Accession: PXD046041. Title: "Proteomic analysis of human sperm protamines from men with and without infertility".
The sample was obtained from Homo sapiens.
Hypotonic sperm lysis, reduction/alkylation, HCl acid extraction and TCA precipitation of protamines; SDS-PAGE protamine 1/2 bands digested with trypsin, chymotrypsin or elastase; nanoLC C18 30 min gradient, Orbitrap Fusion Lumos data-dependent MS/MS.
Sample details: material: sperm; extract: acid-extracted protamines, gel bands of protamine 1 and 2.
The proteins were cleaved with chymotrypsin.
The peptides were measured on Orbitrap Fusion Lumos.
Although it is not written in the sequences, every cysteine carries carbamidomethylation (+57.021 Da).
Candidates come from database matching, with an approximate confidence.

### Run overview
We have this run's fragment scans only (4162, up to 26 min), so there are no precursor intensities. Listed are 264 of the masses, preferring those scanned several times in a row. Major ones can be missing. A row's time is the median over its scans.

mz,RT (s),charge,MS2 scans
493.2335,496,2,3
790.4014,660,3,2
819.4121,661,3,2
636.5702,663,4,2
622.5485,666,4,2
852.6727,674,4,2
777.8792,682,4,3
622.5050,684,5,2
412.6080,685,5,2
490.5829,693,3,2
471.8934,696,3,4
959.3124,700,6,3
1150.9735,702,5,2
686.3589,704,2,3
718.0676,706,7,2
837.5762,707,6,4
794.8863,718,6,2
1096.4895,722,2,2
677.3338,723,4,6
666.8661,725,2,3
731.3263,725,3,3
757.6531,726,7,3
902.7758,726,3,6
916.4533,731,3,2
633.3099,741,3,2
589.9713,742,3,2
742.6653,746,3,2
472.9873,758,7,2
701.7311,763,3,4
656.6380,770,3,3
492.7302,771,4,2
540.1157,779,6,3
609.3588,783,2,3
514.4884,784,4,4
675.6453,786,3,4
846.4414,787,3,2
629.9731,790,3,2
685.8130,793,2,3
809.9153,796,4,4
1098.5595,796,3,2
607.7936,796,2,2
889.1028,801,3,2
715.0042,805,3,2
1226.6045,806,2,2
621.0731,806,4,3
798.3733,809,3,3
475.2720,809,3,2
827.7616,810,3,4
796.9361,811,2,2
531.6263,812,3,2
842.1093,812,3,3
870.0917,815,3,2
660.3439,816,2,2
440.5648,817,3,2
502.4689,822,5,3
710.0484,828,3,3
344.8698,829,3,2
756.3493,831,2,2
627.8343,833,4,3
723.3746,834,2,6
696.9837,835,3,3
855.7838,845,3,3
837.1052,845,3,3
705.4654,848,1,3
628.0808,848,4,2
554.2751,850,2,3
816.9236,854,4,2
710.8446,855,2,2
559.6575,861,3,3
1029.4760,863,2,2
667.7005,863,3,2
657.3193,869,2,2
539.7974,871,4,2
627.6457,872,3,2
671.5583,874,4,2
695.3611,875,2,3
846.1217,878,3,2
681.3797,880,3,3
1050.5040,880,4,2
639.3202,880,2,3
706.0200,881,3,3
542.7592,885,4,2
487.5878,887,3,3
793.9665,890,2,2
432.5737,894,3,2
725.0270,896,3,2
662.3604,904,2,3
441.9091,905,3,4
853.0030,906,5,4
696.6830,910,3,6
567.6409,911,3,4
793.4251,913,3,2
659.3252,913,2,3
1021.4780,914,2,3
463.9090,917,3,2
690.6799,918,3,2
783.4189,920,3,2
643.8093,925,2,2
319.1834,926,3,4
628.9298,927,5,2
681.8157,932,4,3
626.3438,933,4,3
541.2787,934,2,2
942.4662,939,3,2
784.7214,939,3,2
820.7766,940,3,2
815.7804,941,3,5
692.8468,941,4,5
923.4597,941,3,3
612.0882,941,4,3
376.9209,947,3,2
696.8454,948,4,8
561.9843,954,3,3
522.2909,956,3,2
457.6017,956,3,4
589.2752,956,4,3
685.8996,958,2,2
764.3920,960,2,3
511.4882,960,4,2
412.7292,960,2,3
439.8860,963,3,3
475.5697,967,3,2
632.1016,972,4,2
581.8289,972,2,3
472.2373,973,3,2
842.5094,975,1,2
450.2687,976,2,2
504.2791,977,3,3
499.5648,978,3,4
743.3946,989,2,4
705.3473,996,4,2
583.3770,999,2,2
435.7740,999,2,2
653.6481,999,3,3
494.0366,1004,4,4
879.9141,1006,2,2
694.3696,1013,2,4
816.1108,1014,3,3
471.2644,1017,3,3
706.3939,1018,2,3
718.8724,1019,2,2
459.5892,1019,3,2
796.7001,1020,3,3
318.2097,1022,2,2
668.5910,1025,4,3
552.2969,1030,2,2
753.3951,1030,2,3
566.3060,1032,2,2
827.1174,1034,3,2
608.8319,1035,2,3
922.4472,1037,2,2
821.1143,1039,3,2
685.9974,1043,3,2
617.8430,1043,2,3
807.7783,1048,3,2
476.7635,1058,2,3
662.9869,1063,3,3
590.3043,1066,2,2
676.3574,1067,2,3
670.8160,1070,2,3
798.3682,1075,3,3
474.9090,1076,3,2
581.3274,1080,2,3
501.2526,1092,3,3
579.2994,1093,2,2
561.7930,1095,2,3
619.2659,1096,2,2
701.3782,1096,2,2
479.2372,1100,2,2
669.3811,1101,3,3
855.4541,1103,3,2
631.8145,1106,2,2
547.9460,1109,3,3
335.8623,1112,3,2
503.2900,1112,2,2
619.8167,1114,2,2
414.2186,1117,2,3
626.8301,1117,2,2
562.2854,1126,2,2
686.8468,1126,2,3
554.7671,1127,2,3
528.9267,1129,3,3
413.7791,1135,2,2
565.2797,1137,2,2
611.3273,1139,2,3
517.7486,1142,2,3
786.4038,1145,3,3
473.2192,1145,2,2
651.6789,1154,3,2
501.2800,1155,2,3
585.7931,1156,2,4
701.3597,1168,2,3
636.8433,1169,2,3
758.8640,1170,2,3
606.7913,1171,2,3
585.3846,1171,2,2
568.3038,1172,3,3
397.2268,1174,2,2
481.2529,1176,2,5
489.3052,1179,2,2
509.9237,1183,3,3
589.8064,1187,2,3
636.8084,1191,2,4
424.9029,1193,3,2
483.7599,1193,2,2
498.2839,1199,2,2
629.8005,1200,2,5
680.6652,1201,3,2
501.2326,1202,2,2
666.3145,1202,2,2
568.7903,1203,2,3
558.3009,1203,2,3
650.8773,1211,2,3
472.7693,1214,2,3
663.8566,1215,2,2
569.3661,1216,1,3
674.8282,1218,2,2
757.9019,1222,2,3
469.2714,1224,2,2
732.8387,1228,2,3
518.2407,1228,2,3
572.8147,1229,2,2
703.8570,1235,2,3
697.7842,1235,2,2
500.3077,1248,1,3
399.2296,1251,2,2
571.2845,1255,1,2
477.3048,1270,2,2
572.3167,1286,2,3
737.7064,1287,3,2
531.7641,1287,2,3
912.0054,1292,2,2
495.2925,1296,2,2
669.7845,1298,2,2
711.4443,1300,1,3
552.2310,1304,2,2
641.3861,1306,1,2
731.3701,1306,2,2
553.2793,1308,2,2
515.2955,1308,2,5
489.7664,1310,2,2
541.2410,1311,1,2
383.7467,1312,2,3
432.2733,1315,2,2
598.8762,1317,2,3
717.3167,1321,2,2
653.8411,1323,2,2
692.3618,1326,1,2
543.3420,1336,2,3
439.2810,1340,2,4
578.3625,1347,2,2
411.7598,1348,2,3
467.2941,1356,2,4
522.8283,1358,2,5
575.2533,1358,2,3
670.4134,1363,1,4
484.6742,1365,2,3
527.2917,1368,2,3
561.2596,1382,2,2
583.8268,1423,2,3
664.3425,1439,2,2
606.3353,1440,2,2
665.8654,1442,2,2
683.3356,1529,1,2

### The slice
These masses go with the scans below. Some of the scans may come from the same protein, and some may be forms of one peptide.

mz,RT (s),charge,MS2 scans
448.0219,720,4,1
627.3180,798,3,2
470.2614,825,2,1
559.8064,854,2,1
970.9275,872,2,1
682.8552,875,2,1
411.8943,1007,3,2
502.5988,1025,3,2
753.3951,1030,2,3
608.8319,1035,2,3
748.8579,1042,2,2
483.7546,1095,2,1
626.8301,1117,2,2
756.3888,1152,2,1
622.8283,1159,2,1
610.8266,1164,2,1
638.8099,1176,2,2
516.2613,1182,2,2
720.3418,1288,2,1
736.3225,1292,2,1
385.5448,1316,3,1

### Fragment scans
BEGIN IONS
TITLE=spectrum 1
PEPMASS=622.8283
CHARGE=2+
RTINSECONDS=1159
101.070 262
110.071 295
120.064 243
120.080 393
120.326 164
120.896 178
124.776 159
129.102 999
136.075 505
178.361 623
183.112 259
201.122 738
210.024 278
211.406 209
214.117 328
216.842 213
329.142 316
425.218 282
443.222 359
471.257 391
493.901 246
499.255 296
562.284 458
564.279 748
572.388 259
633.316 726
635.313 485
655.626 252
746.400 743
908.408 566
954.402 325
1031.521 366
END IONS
Peak annotations:
120.064  y1
562.284  y6
633.316  y7
746.400  y8
1031.521  y11
214.117  b3
329.142  b4
499.255  b6
471.257  a6
Putative peptide: GGVDGLLAGGEKAT
Confidence: highly likely
Source protein: Keratin, type I cytoskeletal 17 (KRT17, Q04695) (or a close relative), a common contaminant

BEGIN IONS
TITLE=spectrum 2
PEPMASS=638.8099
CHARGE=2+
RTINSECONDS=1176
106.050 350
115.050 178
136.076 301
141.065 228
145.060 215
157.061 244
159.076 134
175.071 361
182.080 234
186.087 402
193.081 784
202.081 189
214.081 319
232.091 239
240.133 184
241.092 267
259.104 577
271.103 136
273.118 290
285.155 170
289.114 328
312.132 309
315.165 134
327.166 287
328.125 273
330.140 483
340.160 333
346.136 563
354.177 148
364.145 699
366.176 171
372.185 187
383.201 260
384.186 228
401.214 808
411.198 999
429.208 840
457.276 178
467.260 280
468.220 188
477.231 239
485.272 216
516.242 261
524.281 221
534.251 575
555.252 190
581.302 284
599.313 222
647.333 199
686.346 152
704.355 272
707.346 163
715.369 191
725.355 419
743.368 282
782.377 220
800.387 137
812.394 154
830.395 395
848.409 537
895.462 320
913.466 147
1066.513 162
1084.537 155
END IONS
Peak annotations:
106.050  y1
193.081  y2
364.145  y5
477.231  y6
534.251  y7
647.333  y8
704.355  y9
848.409  y11
115.050  b2
186.087  b3
273.118  b4
330.140  b5
429.208  b6
743.368  b10
800.387  b11
913.466  b12
1084.537  b15
175.071  y2-18
232.091  y3-18
289.114  y4-18
346.136  y5-18
516.242  y7-18
686.346  y9-18
830.395  y11-18
312.132  b5-18
411.198  b6-18
468.220  b7-18
555.252  b8-18
725.355  b10-18
782.377  b11-18
895.462  b12-18
401.214  a6
715.369  a10
141.065  internal AS-18
145.060  internal SG
159.076  internal AS
202.081  internal GSG
259.104  internal GGGS
285.155  internal GLGG
315.165  internal ASGV
Putative peptide: GGASGVGSGLGLGGGSS
Confidence: almost certain
Source protein: Keratin, type II cytoskeletal 6A (KRT6A, P02538) (or a close relative), a common contaminant

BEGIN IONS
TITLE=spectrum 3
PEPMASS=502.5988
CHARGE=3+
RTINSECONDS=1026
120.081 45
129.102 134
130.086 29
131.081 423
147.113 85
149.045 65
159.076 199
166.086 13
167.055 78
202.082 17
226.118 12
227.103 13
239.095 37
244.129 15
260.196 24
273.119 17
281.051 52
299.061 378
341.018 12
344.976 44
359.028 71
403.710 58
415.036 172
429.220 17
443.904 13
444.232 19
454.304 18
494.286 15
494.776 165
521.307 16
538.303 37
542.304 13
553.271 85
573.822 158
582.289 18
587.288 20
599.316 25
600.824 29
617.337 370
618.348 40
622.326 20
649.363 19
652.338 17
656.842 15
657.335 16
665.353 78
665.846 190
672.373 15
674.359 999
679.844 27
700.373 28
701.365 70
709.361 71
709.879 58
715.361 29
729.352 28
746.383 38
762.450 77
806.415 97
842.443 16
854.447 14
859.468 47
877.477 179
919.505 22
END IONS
Peak annotations:
166.086  y1
553.271  y5
652.338  y6
709.361  y7
806.415  y8
403.710  y8(2+)
919.505  y9
538.303  y10(2+)
573.822  y11(2+)
617.337  y12(2+)
674.359  y13(2+)
709.879  y14(2+)
159.076  b2
273.119  b3
587.288  b6
700.373  b7
854.447  b9
665.353  y13-18(2+)
665.846  y13-17(2+)
701.365  y14-17(2+)
131.081  a2
672.373  a7
202.082  internal NS
226.118  internal GVS-18
244.129  internal GVS
429.220  internal NSAR
120.081  F immonium
Putative peptide: SANSARLPGVSRSGF
Confidence: almost certain
Source protein: Keratin, type II cytoskeletal 6A (KRT6A, P02538) (or a close relative), a common contaminant

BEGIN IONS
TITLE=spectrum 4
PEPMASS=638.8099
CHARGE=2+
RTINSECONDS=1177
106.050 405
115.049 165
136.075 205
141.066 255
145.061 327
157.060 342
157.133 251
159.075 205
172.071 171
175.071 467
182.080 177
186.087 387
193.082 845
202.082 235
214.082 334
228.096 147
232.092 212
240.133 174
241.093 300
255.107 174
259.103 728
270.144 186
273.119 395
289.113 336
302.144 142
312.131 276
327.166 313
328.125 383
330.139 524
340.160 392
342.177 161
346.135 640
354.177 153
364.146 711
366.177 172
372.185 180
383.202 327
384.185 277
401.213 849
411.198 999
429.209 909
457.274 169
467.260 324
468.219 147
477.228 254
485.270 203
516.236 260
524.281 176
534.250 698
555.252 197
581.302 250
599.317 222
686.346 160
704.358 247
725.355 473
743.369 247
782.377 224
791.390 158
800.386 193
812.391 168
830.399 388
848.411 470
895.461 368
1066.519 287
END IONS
The same precursor as scan 2 and at about the same time. Shared peaks include that scan's b11, y1, y2, y5, y6, y7, y9 and y11.
Peak annotations:
106.050  y1
193.082  y2
364.146  y5
477.228  y6
534.250  y7
704.358  y9
791.390  y10
848.411  y11
115.049  b2
186.087  b3
273.119  b4
330.139  b5
429.209  b6
743.369  b10
800.386  b11
175.071  y2-18
232.092  y3-18
289.113  y4-18
346.135  y5-18
516.236  y7-18
686.346  y9-18
830.399  y11-18
255.107  b4-18
312.131  b5-18
411.198  b6-18
468.219  b7-18
555.252  b8-18
725.355  b10-18
782.377  b11-18
895.461  b12-18
1066.519  b15-18
302.144  a5
401.213  a6
141.066  internal AS-18
145.061  internal SG
159.075  internal AS
172.071  internal GGG
202.082  internal GSG
259.103  internal GGGS
Putative peptide: GGASGVGSGLGLGGGSS
Confidence: almost certain
Source protein: Keratin, type II cytoskeletal 6A (KRT6A, P02538) (or a close relative), a common contaminant

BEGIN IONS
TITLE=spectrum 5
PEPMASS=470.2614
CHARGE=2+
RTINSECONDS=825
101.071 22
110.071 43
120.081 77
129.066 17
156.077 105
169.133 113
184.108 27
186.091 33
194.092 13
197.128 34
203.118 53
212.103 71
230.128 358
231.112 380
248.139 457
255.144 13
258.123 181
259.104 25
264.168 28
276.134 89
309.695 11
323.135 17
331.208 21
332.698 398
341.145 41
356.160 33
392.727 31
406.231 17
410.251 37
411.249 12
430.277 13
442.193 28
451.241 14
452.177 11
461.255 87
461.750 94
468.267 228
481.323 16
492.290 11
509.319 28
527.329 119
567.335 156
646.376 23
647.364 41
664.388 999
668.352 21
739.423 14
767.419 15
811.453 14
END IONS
Peak annotations:
156.077  y1
255.144  y2
411.249  y3
468.267  y4
567.335  y5
664.388  y6
332.698  y6(2+)
811.453  y7
406.231  y7(2+)
276.134  b2
392.727  b7(2+)
451.241  y4-17
647.364  y6-17
258.123  b2-18
356.160  b3-17
668.352  b6-17
767.419  b7-17
101.071  a1
248.139  a2
461.255  p-18(2+)
461.750  p-17(2+)
169.133  internal PV-28
197.128  internal PV
410.251  internal PVGR
509.319  internal PVGRV
110.071  H immonium
120.081  F immonium
Putative peptide: QFPVGRVH
Confidence: almost certain
Source protein: Histone H2A type 1-C (H2AC6, Q93077) (or a close relative)

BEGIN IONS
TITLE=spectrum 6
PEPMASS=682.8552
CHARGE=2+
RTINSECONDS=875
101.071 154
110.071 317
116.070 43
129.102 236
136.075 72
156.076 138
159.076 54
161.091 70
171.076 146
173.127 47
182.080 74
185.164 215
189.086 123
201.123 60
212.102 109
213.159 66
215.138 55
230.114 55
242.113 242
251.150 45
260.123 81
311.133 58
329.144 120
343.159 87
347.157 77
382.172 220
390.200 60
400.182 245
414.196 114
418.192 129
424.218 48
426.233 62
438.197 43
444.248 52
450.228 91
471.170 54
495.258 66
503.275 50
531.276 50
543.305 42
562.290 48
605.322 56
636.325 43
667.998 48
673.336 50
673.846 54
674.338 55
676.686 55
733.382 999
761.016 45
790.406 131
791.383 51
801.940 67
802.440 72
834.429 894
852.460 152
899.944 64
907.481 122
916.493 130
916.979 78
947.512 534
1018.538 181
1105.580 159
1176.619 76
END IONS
Peak annotations:
450.228  y4
636.325  y6
733.382  y7
834.429  y8
947.512  y9
1018.538  y10
1105.580  y11
1176.619  y12
189.086  b2
260.123  b3
347.157  b4
418.192  b5
531.276  b6
171.076  b2-18
242.113  b3-18
329.144  b4-18
400.182  b5-18
161.091  a2
390.200  a5
673.846  p-18(2+)
674.338  p-17(2+)
159.076  internal AS
212.102  internal ASA-18
215.138  internal IT
230.114  internal ASA
Putative peptide: STASAITPSVSRTS
Confidence: almost certain
Source protein: Keratin, type II cytoskeletal 5 (KRT5, P13647) (or a close relative), a common contaminant

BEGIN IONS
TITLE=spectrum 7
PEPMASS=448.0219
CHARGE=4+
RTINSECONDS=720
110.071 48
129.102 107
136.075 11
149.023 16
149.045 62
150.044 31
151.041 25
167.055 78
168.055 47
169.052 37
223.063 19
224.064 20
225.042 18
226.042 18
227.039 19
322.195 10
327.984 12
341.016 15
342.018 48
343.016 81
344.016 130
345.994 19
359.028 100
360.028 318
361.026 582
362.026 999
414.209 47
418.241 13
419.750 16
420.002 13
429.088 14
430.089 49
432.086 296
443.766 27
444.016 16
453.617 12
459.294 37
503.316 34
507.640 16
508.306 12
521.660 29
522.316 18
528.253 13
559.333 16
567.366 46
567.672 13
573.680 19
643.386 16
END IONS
Peak annotations:
522.316  y4
503.316  y8(2+)
567.366  y9(2+)
459.294  y11(3+)
414.209  b4
528.253  b5
507.640  b13(3+)
443.766  p-17(4+)
110.071  H immonium
444.016  p-17(4+) isotope
Putative peptide: AARDNKKTRIIPRHL
Confidence: highly likely
Source protein: Histone H2A type 1-C (H2AC6, Q93077) (or a close relative)

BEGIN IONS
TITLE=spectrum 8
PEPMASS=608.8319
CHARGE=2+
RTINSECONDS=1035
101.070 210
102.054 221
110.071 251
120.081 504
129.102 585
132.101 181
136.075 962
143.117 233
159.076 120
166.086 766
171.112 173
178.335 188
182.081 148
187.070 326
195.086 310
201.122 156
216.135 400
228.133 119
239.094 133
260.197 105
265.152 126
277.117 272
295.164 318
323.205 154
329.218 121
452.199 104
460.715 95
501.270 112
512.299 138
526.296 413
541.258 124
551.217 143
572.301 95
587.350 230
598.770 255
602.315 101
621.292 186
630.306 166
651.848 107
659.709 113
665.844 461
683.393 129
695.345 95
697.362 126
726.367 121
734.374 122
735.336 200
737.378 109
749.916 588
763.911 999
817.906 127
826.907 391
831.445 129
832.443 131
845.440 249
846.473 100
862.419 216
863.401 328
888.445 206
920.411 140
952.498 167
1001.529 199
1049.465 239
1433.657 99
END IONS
Peak annotations:
166.086  y1
265.152  y2
587.350  y5
888.445  y8
1001.529  y9
216.135  b2
329.218  b3
501.270  b5
630.306  b6
952.498  b9
526.296  b10(2+)
602.315  a6
323.205  internal PPK
102.054  E immonium
120.081  F immonium
Putative peptide: SKIGDEPPKVF
Confidence: almost certain
Source protein: Myeloid leukemia factor 1 (MLF1, P58340)

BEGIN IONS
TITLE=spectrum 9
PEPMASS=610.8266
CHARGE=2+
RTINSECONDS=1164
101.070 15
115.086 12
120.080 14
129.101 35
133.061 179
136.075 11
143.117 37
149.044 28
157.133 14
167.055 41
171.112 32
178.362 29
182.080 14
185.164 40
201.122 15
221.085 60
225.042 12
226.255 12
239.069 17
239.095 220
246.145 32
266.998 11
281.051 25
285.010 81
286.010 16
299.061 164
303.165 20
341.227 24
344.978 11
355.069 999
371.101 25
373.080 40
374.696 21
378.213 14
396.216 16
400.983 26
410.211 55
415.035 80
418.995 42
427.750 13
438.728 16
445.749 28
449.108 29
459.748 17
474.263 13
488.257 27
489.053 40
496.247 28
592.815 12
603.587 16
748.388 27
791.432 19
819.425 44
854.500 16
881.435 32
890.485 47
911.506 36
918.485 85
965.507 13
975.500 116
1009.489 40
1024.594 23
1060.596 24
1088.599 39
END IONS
Peak annotations:
133.061  y1
246.145  y2
303.165  y3
341.227  b3
748.388  b6
374.696  b6(2+)
819.425  b7
410.211  b7(2+)
918.485  b8
459.748  b8(2+)
975.500  b9
488.257  b9(2+)
1088.599  b10
911.506  b9-64
1024.594  b10-64
157.133  a2
890.485  a8
1060.596  a10
136.075  Y immonium
Putative peptide: ALRYPM(ox)AVGLN
Confidence: highly likely
Source protein: Large ribosomal subunit protein eL36 (RPL36, Q9Y3U8)

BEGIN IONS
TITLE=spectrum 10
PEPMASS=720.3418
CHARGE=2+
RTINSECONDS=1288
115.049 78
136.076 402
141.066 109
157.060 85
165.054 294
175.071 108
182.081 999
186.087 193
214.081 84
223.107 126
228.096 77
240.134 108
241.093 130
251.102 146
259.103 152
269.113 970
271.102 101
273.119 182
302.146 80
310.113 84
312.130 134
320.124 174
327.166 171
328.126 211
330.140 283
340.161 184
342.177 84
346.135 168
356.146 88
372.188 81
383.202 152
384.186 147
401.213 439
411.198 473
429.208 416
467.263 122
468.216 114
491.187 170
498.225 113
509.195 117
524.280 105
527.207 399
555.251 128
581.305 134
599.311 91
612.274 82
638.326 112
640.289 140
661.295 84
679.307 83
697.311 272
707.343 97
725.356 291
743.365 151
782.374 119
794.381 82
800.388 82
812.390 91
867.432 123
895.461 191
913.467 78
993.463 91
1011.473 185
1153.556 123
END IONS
Compared with scan 2, the neutral mass is about 163.06 Da heavier. Shared peaks include that scan's b2, b3, b4, b5, b6, b10, b11 and b12. Moved by the same mass: that scan's y1 to 269.113 (y2 here), y2 to 356.146 (y3 here), y5 to 527.207 (y6 here), y6 to 640.289 (y7 here), y7 to 697.311 (y8 here).
Peak annotations:
182.081  y1
269.113  y2
356.146  y3
527.207  y6
640.289  y7
697.311  y8
867.432  y10
1011.473  y12
115.049  b2
186.087  b3
273.119  b4
330.140  b5
429.208  b6
743.365  b10
800.388  b11
913.467  b12
251.102  y2-18
509.195  y6-18
679.307  y8-18
993.463  y12-18
312.130  b5-18
411.198  b6-18
468.216  b7-18
555.251  b8-18
612.274  b9-18
725.356  b10-18
782.374  b11-18
895.461  b12-18
1153.556  b16-18
302.146  a5
401.213  a6
157.060  internal SS-18
175.071  internal SS
259.103  internal GGGS
136.076  Y immonium
Putative peptide: GGASGVGSGLGLGGGSSY
Confidence: almost certain
Source protein: Keratin, type II cytoskeletal 6A (KRT6A, P02538) (or a close relative), a common contaminant

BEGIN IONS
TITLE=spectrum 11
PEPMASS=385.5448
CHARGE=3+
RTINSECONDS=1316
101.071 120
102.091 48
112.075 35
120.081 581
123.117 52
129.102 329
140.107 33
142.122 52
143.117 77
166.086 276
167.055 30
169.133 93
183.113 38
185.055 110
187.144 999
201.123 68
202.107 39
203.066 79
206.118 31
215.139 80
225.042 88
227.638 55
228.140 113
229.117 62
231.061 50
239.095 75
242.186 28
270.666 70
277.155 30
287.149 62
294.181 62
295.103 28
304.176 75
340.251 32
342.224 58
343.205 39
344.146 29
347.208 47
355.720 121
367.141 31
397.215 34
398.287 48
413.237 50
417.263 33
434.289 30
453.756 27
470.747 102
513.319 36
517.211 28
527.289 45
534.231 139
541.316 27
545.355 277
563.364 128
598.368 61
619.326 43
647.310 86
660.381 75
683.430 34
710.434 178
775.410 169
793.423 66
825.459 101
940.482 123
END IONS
Peak annotations:
166.086  y1
294.181  y2
563.364  y4
710.434  y5
355.720  y5(2+)
825.459  y6
413.237  y6(2+)
940.482  y7
470.747  y7(2+)
527.289  y8(2+)
215.139  b2
277.155  y2-17
545.355  y4-18
347.208  y5-17(2+)
187.144  a2
201.123  internal LD-28
203.066  internal DD-28
229.117  internal LD
231.061  internal DD
242.186  internal IK
304.176  internal FR
344.146  internal LDD
398.287  internal RIK
417.263  internal FRI
534.231  internal DDFR
120.081  F immonium
Putative peptide: TLDDFRIKF
Confidence: almost certain
Source protein: Keratin, type I cytoskeletal 9 (KRT9, P35527) (or a close relative), a common contaminant

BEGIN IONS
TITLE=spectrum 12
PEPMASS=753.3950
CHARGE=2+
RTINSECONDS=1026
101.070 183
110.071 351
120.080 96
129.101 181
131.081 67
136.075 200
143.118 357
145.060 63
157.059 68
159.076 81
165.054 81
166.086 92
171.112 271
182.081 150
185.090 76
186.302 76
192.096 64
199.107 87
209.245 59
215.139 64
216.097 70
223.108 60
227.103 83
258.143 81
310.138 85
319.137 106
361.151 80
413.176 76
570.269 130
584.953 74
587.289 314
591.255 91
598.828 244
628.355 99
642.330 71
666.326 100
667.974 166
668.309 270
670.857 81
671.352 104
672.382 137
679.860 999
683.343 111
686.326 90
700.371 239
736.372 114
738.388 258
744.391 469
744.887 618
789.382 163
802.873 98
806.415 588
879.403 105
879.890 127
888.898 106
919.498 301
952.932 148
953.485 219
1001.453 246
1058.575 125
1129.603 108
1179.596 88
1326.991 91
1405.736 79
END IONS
Same neutral mass as scan 3, at another charge and at about the same time. Recurring here: that scan's b2, b6, b7, y1, y8 and y9.
Peak annotations:
166.086  y1
223.108  y2
310.138  y3
806.415  y8
919.498  y9
159.076  b2
587.289  b6
700.371  b7
598.828  b12(2+)
670.857  b14(2+)
789.382  y8-17
1058.575  y10-17
1129.603  y11-17
413.176  b5-18
570.269  b6-17
683.343  b7-17
131.081  a2
672.382  a7
744.391  p-18(2+)
744.887  p-17(2+)
120.080  F immonium
Putative peptide: SANSARLPGVSRSGF
Confidence: highly likely
Source protein: Keratin, type II cytoskeletal 6A (KRT6A, P02538) (or a close relative), a common contaminant

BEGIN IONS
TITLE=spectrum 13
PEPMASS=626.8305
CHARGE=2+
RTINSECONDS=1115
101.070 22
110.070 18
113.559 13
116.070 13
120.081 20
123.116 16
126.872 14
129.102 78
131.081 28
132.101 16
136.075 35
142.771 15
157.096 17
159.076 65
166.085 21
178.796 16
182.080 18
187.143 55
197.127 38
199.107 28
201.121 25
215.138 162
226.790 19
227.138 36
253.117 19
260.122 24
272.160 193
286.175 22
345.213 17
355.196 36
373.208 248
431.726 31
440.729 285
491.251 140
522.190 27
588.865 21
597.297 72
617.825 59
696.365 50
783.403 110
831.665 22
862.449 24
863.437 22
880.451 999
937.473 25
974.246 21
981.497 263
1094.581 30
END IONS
Peak annotations:
166.085  y1
253.117  y2
597.297  y5
696.365  y6
783.403  y7
880.451  y8
440.729  y8(2+)
981.497  y9
491.251  y9(2+)
1094.581  y10
159.076  b2
272.160  b3
373.208  b4
431.726  y8-18(2+)
355.196  b4-18
131.081  a2
345.213  a4
617.825  p-18(2+)
187.143  internal IT-28
197.127  internal IT-18
199.107  internal TP
215.138  internal IT
286.175  internal AIT
120.081  F immonium
Putative peptide: SAITPSVSRTSF
Confidence: almost certain
Source protein: Keratin, type II cytoskeletal 5 (KRT5, P13647) (or a close relative), a common contaminant

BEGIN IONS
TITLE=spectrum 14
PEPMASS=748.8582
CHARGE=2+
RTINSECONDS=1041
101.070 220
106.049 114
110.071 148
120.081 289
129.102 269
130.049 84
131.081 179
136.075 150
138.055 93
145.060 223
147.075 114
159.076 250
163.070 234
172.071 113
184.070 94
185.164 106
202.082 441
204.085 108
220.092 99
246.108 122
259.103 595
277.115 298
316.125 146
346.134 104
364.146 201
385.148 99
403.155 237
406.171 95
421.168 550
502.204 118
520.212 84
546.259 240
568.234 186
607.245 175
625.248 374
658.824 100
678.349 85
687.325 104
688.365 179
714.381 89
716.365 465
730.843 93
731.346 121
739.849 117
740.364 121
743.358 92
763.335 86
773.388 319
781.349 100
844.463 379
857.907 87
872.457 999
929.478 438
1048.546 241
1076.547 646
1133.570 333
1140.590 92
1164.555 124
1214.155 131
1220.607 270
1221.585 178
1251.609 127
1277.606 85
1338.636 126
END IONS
Peak annotations:
106.049  y1
163.070  y2
220.092  y3
277.115  y4
364.146  y5
421.168  y6
568.234  y7
625.248  y8
781.349  y10
1251.609  y15
1338.636  y16
159.076  b2
246.108  b3
546.259  b6
716.365  b8
773.388  b9
872.457  b10
929.478  b11
1076.547  b12
1133.570  b13
1220.607  b14
1277.606  b15
145.060  y2-18
202.082  y3-18
259.103  y4-18
346.134  y5-18
403.155  y6-18
607.245  y8-18
763.335  y10-18
658.824  b16-18(2+)
687.325  b17-18(2+)
131.081  a2
844.463  a10
1048.546  a12
739.849  p-18(2+)
172.071  internal GGG
120.081  F immonium
Putative peptide: SASSGRGLGVGFGSGGGS
Confidence: almost certain
Source protein: Keratin, type II cytoskeletal 5 (KRT5, P13647) (or a close relative), a common contaminant

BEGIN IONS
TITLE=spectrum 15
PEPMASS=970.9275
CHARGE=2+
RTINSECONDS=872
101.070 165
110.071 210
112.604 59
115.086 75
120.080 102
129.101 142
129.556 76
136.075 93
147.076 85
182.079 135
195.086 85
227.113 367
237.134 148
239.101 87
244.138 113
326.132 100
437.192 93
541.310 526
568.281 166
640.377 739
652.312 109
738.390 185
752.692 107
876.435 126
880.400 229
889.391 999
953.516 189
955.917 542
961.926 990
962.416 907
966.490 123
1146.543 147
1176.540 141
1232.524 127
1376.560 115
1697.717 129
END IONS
Peak annotations:
182.079  y1
239.101  y2
326.132  y3
1232.524  y14
1376.560  y16
1697.717  y19
244.138  b2
652.312  b6
880.400  b10
227.113  b2-17
961.926  p-18(2+)
962.416  p-17(2+)
120.080  F immonium
136.075  Y immonium
Putative peptide: SRFSSSGGGGGGGRFSSSSGY
Confidence: highly likely
Source protein: Keratin, type I cytoskeletal 9 (KRT9, P35527) (or a close relative), a common contaminant

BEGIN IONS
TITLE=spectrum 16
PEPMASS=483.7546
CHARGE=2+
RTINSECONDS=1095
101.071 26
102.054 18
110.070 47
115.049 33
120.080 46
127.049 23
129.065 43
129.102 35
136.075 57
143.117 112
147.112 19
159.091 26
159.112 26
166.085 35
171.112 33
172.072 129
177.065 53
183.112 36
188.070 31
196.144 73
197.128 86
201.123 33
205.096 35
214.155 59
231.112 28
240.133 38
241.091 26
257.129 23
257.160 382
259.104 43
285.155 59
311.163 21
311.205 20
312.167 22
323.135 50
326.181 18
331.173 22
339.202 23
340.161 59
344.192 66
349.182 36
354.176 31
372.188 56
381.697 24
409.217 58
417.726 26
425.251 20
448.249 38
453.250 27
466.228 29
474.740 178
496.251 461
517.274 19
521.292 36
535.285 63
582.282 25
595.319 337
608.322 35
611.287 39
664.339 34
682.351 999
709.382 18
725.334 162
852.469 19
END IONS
Peak annotations:
166.085  y1
409.217  y3
496.251  y4
595.319  y5
682.351  y6
115.049  b2
172.072  b3
285.155  b4
372.188  b5
664.339  y6-18
417.726  y8-18(2+)
354.176  b5-18
453.250  b6-18
257.160  a4
344.192  a5
143.117  internal GL-28
171.112  internal GL
183.112  internal LS-18
201.123  internal LS
331.173  internal SSR
120.080  F immonium
Putative peptide: GGGLSVSSRF
Confidence: almost certain
Source protein: Keratin, type I cytoskeletal 16 (KRT16, P08779) (or a close relative), a common contaminant

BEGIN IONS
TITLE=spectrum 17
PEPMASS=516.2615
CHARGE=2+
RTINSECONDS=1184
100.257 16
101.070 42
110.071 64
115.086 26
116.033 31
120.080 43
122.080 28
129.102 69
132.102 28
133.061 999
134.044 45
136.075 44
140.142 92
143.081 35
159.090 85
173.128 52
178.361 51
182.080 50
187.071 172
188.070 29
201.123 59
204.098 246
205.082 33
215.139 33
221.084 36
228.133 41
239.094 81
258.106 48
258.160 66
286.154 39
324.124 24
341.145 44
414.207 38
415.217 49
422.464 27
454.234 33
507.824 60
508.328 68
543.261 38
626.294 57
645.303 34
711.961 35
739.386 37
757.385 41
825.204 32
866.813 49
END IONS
Peak annotations:
133.061  y1
204.098  y2
286.154  b2
414.207  b3
543.261  b4
757.385  b6
116.033  y1-17
187.071  y2-17
258.106  y3-17
626.294  b5-18
739.386  b6-18
258.160  a2
115.086  internal AA-28
143.081  internal AA
215.139  internal TL
228.133  internal VQ
415.217  internal ETLA
101.070  Q immonium
159.090  W immonium
Putative peptide: WVQETLAAN
Confidence: almost certain
Source protein: Chymotrypsinogen B (P00767, Bos taurus), a common contaminant

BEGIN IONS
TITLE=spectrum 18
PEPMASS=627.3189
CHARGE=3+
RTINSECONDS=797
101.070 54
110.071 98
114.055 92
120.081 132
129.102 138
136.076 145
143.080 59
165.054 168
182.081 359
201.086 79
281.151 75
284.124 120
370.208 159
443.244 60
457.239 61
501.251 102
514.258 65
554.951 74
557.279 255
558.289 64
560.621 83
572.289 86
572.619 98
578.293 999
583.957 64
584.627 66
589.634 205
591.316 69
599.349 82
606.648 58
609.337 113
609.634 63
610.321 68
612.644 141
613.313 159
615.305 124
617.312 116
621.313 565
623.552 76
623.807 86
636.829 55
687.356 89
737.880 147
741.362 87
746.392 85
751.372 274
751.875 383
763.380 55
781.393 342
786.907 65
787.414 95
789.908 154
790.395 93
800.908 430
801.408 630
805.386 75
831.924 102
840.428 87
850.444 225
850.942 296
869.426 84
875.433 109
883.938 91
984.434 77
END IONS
Peak annotations:
746.392  y13(2+)
789.908  y14(2+)
840.428  y15(2+)
560.621  y15(3+)
883.938  y16(2+)
589.634  y16(3+)
114.055  b1
201.086  b2
751.372  b14(2+)
636.829  y11-17(2+)
687.356  y12-17(2+)
737.880  y13-17(2+)
781.393  y14-17(2+)
831.924  y15-17(2+)
875.433  y16-17(2+)
284.124  b3-18
621.313  p-18(3+)
110.071  H immonium
120.081  F immonium
751.875  b14(2+) isotope
Putative peptide: (ac)-ASTSTTIRSHSSSRRGF
Confidence: about even
Source protein: Keratin, type II cytoskeletal 6A (KRT6A, P02538) (or a close relative), a common contaminant, if the peptide is right

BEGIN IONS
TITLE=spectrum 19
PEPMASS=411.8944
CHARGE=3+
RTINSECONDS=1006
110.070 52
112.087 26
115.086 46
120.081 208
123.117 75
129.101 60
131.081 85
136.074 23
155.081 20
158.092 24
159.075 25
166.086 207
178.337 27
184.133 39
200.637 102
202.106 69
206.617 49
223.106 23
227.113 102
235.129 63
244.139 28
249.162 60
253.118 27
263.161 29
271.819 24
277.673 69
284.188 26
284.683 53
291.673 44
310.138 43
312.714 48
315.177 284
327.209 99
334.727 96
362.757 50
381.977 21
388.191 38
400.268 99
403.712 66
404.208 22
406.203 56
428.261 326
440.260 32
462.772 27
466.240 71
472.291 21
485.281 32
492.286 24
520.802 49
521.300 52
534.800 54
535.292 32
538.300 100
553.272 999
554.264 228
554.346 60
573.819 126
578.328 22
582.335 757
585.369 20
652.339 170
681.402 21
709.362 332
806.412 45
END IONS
Compared with scan 3, the neutral mass is about 272.11 Da lighter. The peaks in common include that scan's y1, y5, y6, y7, y8, y8(2+), y10(2+) and y11(2+). Shifted by that mass: scan 3's b6 to 315.177 (b3 here), b7 to 428.261 (b4 here), b9 to 582.335 (b6 here).
Peak annotations:
166.086  y1
223.106  y2
310.138  y3
466.240  y4
553.272  y5
652.339  y6
709.362  y7
806.412  y8
403.712  y8(2+)
538.300  y10(2+)
573.819  y11(2+)
159.075  b2
315.177  b3
158.092  b3(2+)
428.261  b4
263.161  b5(2+)
582.335  b6
291.673  b6(2+)
681.402  b7
462.772  b9(2+)
534.800  b11(2+)
131.081  a2
400.268  a4
155.081  internal PG
244.139  internal SR
388.191  internal SRSG
112.087  R-17 immonium
120.081  F immonium
Putative peptide: SARLPGVSRSGF
Confidence: almost certain
Source protein: Keratin, type II cytoskeletal 6A (KRT6A, P02538) (or a close relative), a common contaminant

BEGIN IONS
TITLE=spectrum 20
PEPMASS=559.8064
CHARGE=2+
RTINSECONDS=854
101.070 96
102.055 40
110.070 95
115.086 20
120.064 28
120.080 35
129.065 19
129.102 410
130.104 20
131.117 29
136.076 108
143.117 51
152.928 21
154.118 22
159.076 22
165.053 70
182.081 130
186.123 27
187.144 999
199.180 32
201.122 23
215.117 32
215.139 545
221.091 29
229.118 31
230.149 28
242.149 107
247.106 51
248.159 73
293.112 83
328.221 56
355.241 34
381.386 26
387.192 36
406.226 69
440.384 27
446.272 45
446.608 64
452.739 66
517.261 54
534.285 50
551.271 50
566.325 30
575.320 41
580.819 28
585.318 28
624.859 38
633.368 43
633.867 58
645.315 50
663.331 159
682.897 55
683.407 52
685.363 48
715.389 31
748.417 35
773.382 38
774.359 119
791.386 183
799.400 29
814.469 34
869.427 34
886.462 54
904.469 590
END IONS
Peak annotations:
120.064  y1
248.159  y2
406.226  y4
534.285  y5
663.331  y6
791.386  y7
904.469  y8
452.739  y8(2+)
215.139  b2
328.221  b3
585.318  b5
102.055  y1-18
230.149  y2-18
517.261  y5-17
645.315  y6-18
773.382  y7-18
774.359  y7-17
387.192  y7-18(2+)
886.462  y8-18
187.144  a2
159.076  internal GT
242.149  internal LQ
101.070  Q immonium
Putative peptide: TLLQEQGTKT
Confidence: almost certain
Source protein: Keratin, type II cytoskeletal 5 (KRT5, P13647) (or a close relative), a common contaminant

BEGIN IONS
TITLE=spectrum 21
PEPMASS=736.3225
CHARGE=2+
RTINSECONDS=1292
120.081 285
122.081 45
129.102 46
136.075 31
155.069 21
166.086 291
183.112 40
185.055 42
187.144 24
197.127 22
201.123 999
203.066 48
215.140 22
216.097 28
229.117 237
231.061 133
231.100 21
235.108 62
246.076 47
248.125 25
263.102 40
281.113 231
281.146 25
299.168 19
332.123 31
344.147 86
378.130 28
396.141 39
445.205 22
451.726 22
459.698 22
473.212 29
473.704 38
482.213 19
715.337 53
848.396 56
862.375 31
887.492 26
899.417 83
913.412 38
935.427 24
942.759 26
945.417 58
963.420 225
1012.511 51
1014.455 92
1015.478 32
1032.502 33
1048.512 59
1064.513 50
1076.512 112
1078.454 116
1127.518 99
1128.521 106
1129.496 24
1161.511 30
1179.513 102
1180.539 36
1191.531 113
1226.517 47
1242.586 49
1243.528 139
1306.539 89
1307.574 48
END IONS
Peak annotations:
166.086  y1
281.113  y2
396.141  y3
913.412  y7
1014.455  y8
1243.528  y10
229.117  b2
344.147  b3
715.337  b6
862.375  b7
963.420  b8
482.213  b8(2+)
1076.512  b9
1191.531  b10
1306.539  b11
263.102  y2-18
378.130  y3-18
1226.517  y10-17
899.417  b8-64
945.417  b8-18
473.212  b8-18(2+)
473.704  b8-17(2+)
1012.511  b9-64
201.123  a2
935.427  a8
1048.512  a9
187.144  internal TL-28
197.127  internal TL-18
203.066  internal DD-28
215.140  internal TL
216.097  internal NT
231.061  internal DD
120.081  F immonium
Putative peptide: DIDNTRM(ox)TLDDF
Confidence: almost certain
Source protein: Keratin, type I cytoskeletal 9 (KRT9, P35527) (or a close relative), a common contaminant

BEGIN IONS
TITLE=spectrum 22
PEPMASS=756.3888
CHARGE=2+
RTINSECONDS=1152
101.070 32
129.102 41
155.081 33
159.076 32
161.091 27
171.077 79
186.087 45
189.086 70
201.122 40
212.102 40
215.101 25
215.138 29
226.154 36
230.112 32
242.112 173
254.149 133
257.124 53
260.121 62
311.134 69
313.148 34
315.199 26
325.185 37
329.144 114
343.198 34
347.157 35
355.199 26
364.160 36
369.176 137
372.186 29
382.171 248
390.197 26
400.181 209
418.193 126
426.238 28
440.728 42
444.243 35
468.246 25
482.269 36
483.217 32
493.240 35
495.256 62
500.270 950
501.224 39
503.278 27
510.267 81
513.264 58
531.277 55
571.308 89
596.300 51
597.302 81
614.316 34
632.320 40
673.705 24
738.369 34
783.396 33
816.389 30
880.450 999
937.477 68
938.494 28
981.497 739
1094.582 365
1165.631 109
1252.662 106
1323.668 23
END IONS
Against scan 6, the neutral mass is about 147.07 Da heavier. Shared peaks include scan 6's b2, b3, b4, b5 and b6. Shifted by that mass: scan 6's y4 to 597.302 (y5 here), y6 to 783.396 (y7 here), y7 to 880.450 (y8 here), y8 to 981.497 (y9 here), y9 to 1094.582 (y10 here).
Peak annotations:
510.267  y4
597.302  y5
783.396  y7
880.450  y8
440.728  y8(2+)
981.497  y9
1094.582  y10
1165.631  y11
1252.662  y12
1323.668  y13
189.086  b2
260.121  b3
347.157  b4
418.193  b5
531.277  b6
632.320  b7
493.240  y4-17
171.077  b2-18
242.112  b3-18
329.144  b4-18
400.181  b5-18
513.264  b6-18
614.316  b7-18
161.091  a2
390.197  a5
503.278  a6
159.076  internal AS
212.102  internal ASA-18
215.138  internal IT
230.112  internal ASA
343.198  internal ASAI
Putative peptide: STASAITPSVSRTSF
Confidence: almost certain
Source protein: Keratin, type II cytoskeletal 5 (KRT5, P13647) (or a close relative), a common contaminant

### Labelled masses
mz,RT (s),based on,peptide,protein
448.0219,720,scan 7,AARDNKKTRIIPRHL,H2AC6 (or a close relative)
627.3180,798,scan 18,(ac)-ASTSTTIRSHSSSRRGF (only a guess),"KRT6A (or a close relative), a contaminant, if the peptide is right"
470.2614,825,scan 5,QFPVGRVH,H2AC6 (or a close relative)
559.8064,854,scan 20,TLLQEQGTKT,"KRT5 (or a close relative), a contaminant"
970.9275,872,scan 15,SRFSSSGGGGGGGRFSSSSGY,"KRT9 (or a close relative), a contaminant"
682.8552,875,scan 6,STASAITPSVSRTS,"KRT5 (or a close relative), a contaminant"
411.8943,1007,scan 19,SARLPGVSRSGF,"KRT6A (or a close relative), a contaminant"
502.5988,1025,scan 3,SANSARLPGVSRSGF,"KRT6A (or a close relative), a contaminant"
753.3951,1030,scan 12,SANSARLPGVSRSGF,"KRT6A (or a close relative), a contaminant"
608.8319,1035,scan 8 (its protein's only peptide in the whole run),SKIGDEPPKVF,MLF1 (rests on one peptide)
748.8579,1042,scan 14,SASSGRGLGVGFGSGGGS,"KRT5 (or a close relative), a contaminant"
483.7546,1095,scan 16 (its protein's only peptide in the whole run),GGGLSVSSRF,"KRT16 (or a close relative), a contaminant (rests on one peptide)"
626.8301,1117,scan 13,SAITPSVSRTSF,"KRT5 (or a close relative), a contaminant"
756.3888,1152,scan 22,STASAITPSVSRTSF,"KRT5 (or a close relative), a contaminant"
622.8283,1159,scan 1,GGVDGLLAGGEKAT,"KRT17 (or a close relative), a contaminant"
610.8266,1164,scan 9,ALRYPM(ox)AVGLN,RPL36
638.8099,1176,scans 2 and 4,GGASGVGSGLGLGGGSS,"KRT6A (or a close relative), a contaminant"
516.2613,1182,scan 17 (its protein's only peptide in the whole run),WVQETLAAN,"Chymotrypsinogen B (P00767) of Bos taurus, a contaminant (rests on one peptide)"
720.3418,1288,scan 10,GGASGVGSGLGLGGGSSY,"KRT6A (or a close relative), a contaminant"
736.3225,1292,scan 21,DIDNTRM(ox)TLDDF,"KRT9 (or a close relative), a contaminant"
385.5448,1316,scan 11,TLDDFRIKF,"KRT9 (or a close relative), a contaminant"

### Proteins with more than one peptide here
- Scans 2, 3, 4, 10, 12 and 19: 4 peptides of Keratin, type II cytoskeletal 6A (KRT6A, P02538), a common contaminant. These scans cover residues 19-33 and 498-515 of its 564 residues. Each could also come from a close relative. Scan 18 may belong here too.
- Scans 5 and 7: 2 peptides of Histone H2A type 1-C (H2AC6, Q93077). These scans cover residues 25-32 and 70-84 of its 130 residues. Each could also come from a close relative.
- Scans 6, 13, 14, 20 and 22: 5 peptides of Keratin, type II cytoskeletal 5 (KRT5, P13647), a common contaminant. These scans cover residues 18-32, 201-210 and 554-571 of its 590 residues. 1 of the peptides could also come from a close relative.
- Scans 11, 15 and 21: 3 peptides of Keratin, type I cytoskeletal 9 (KRT9, P35527), a common contaminant. These scans cover residues 33-53 and 228-243 of its 623 residues.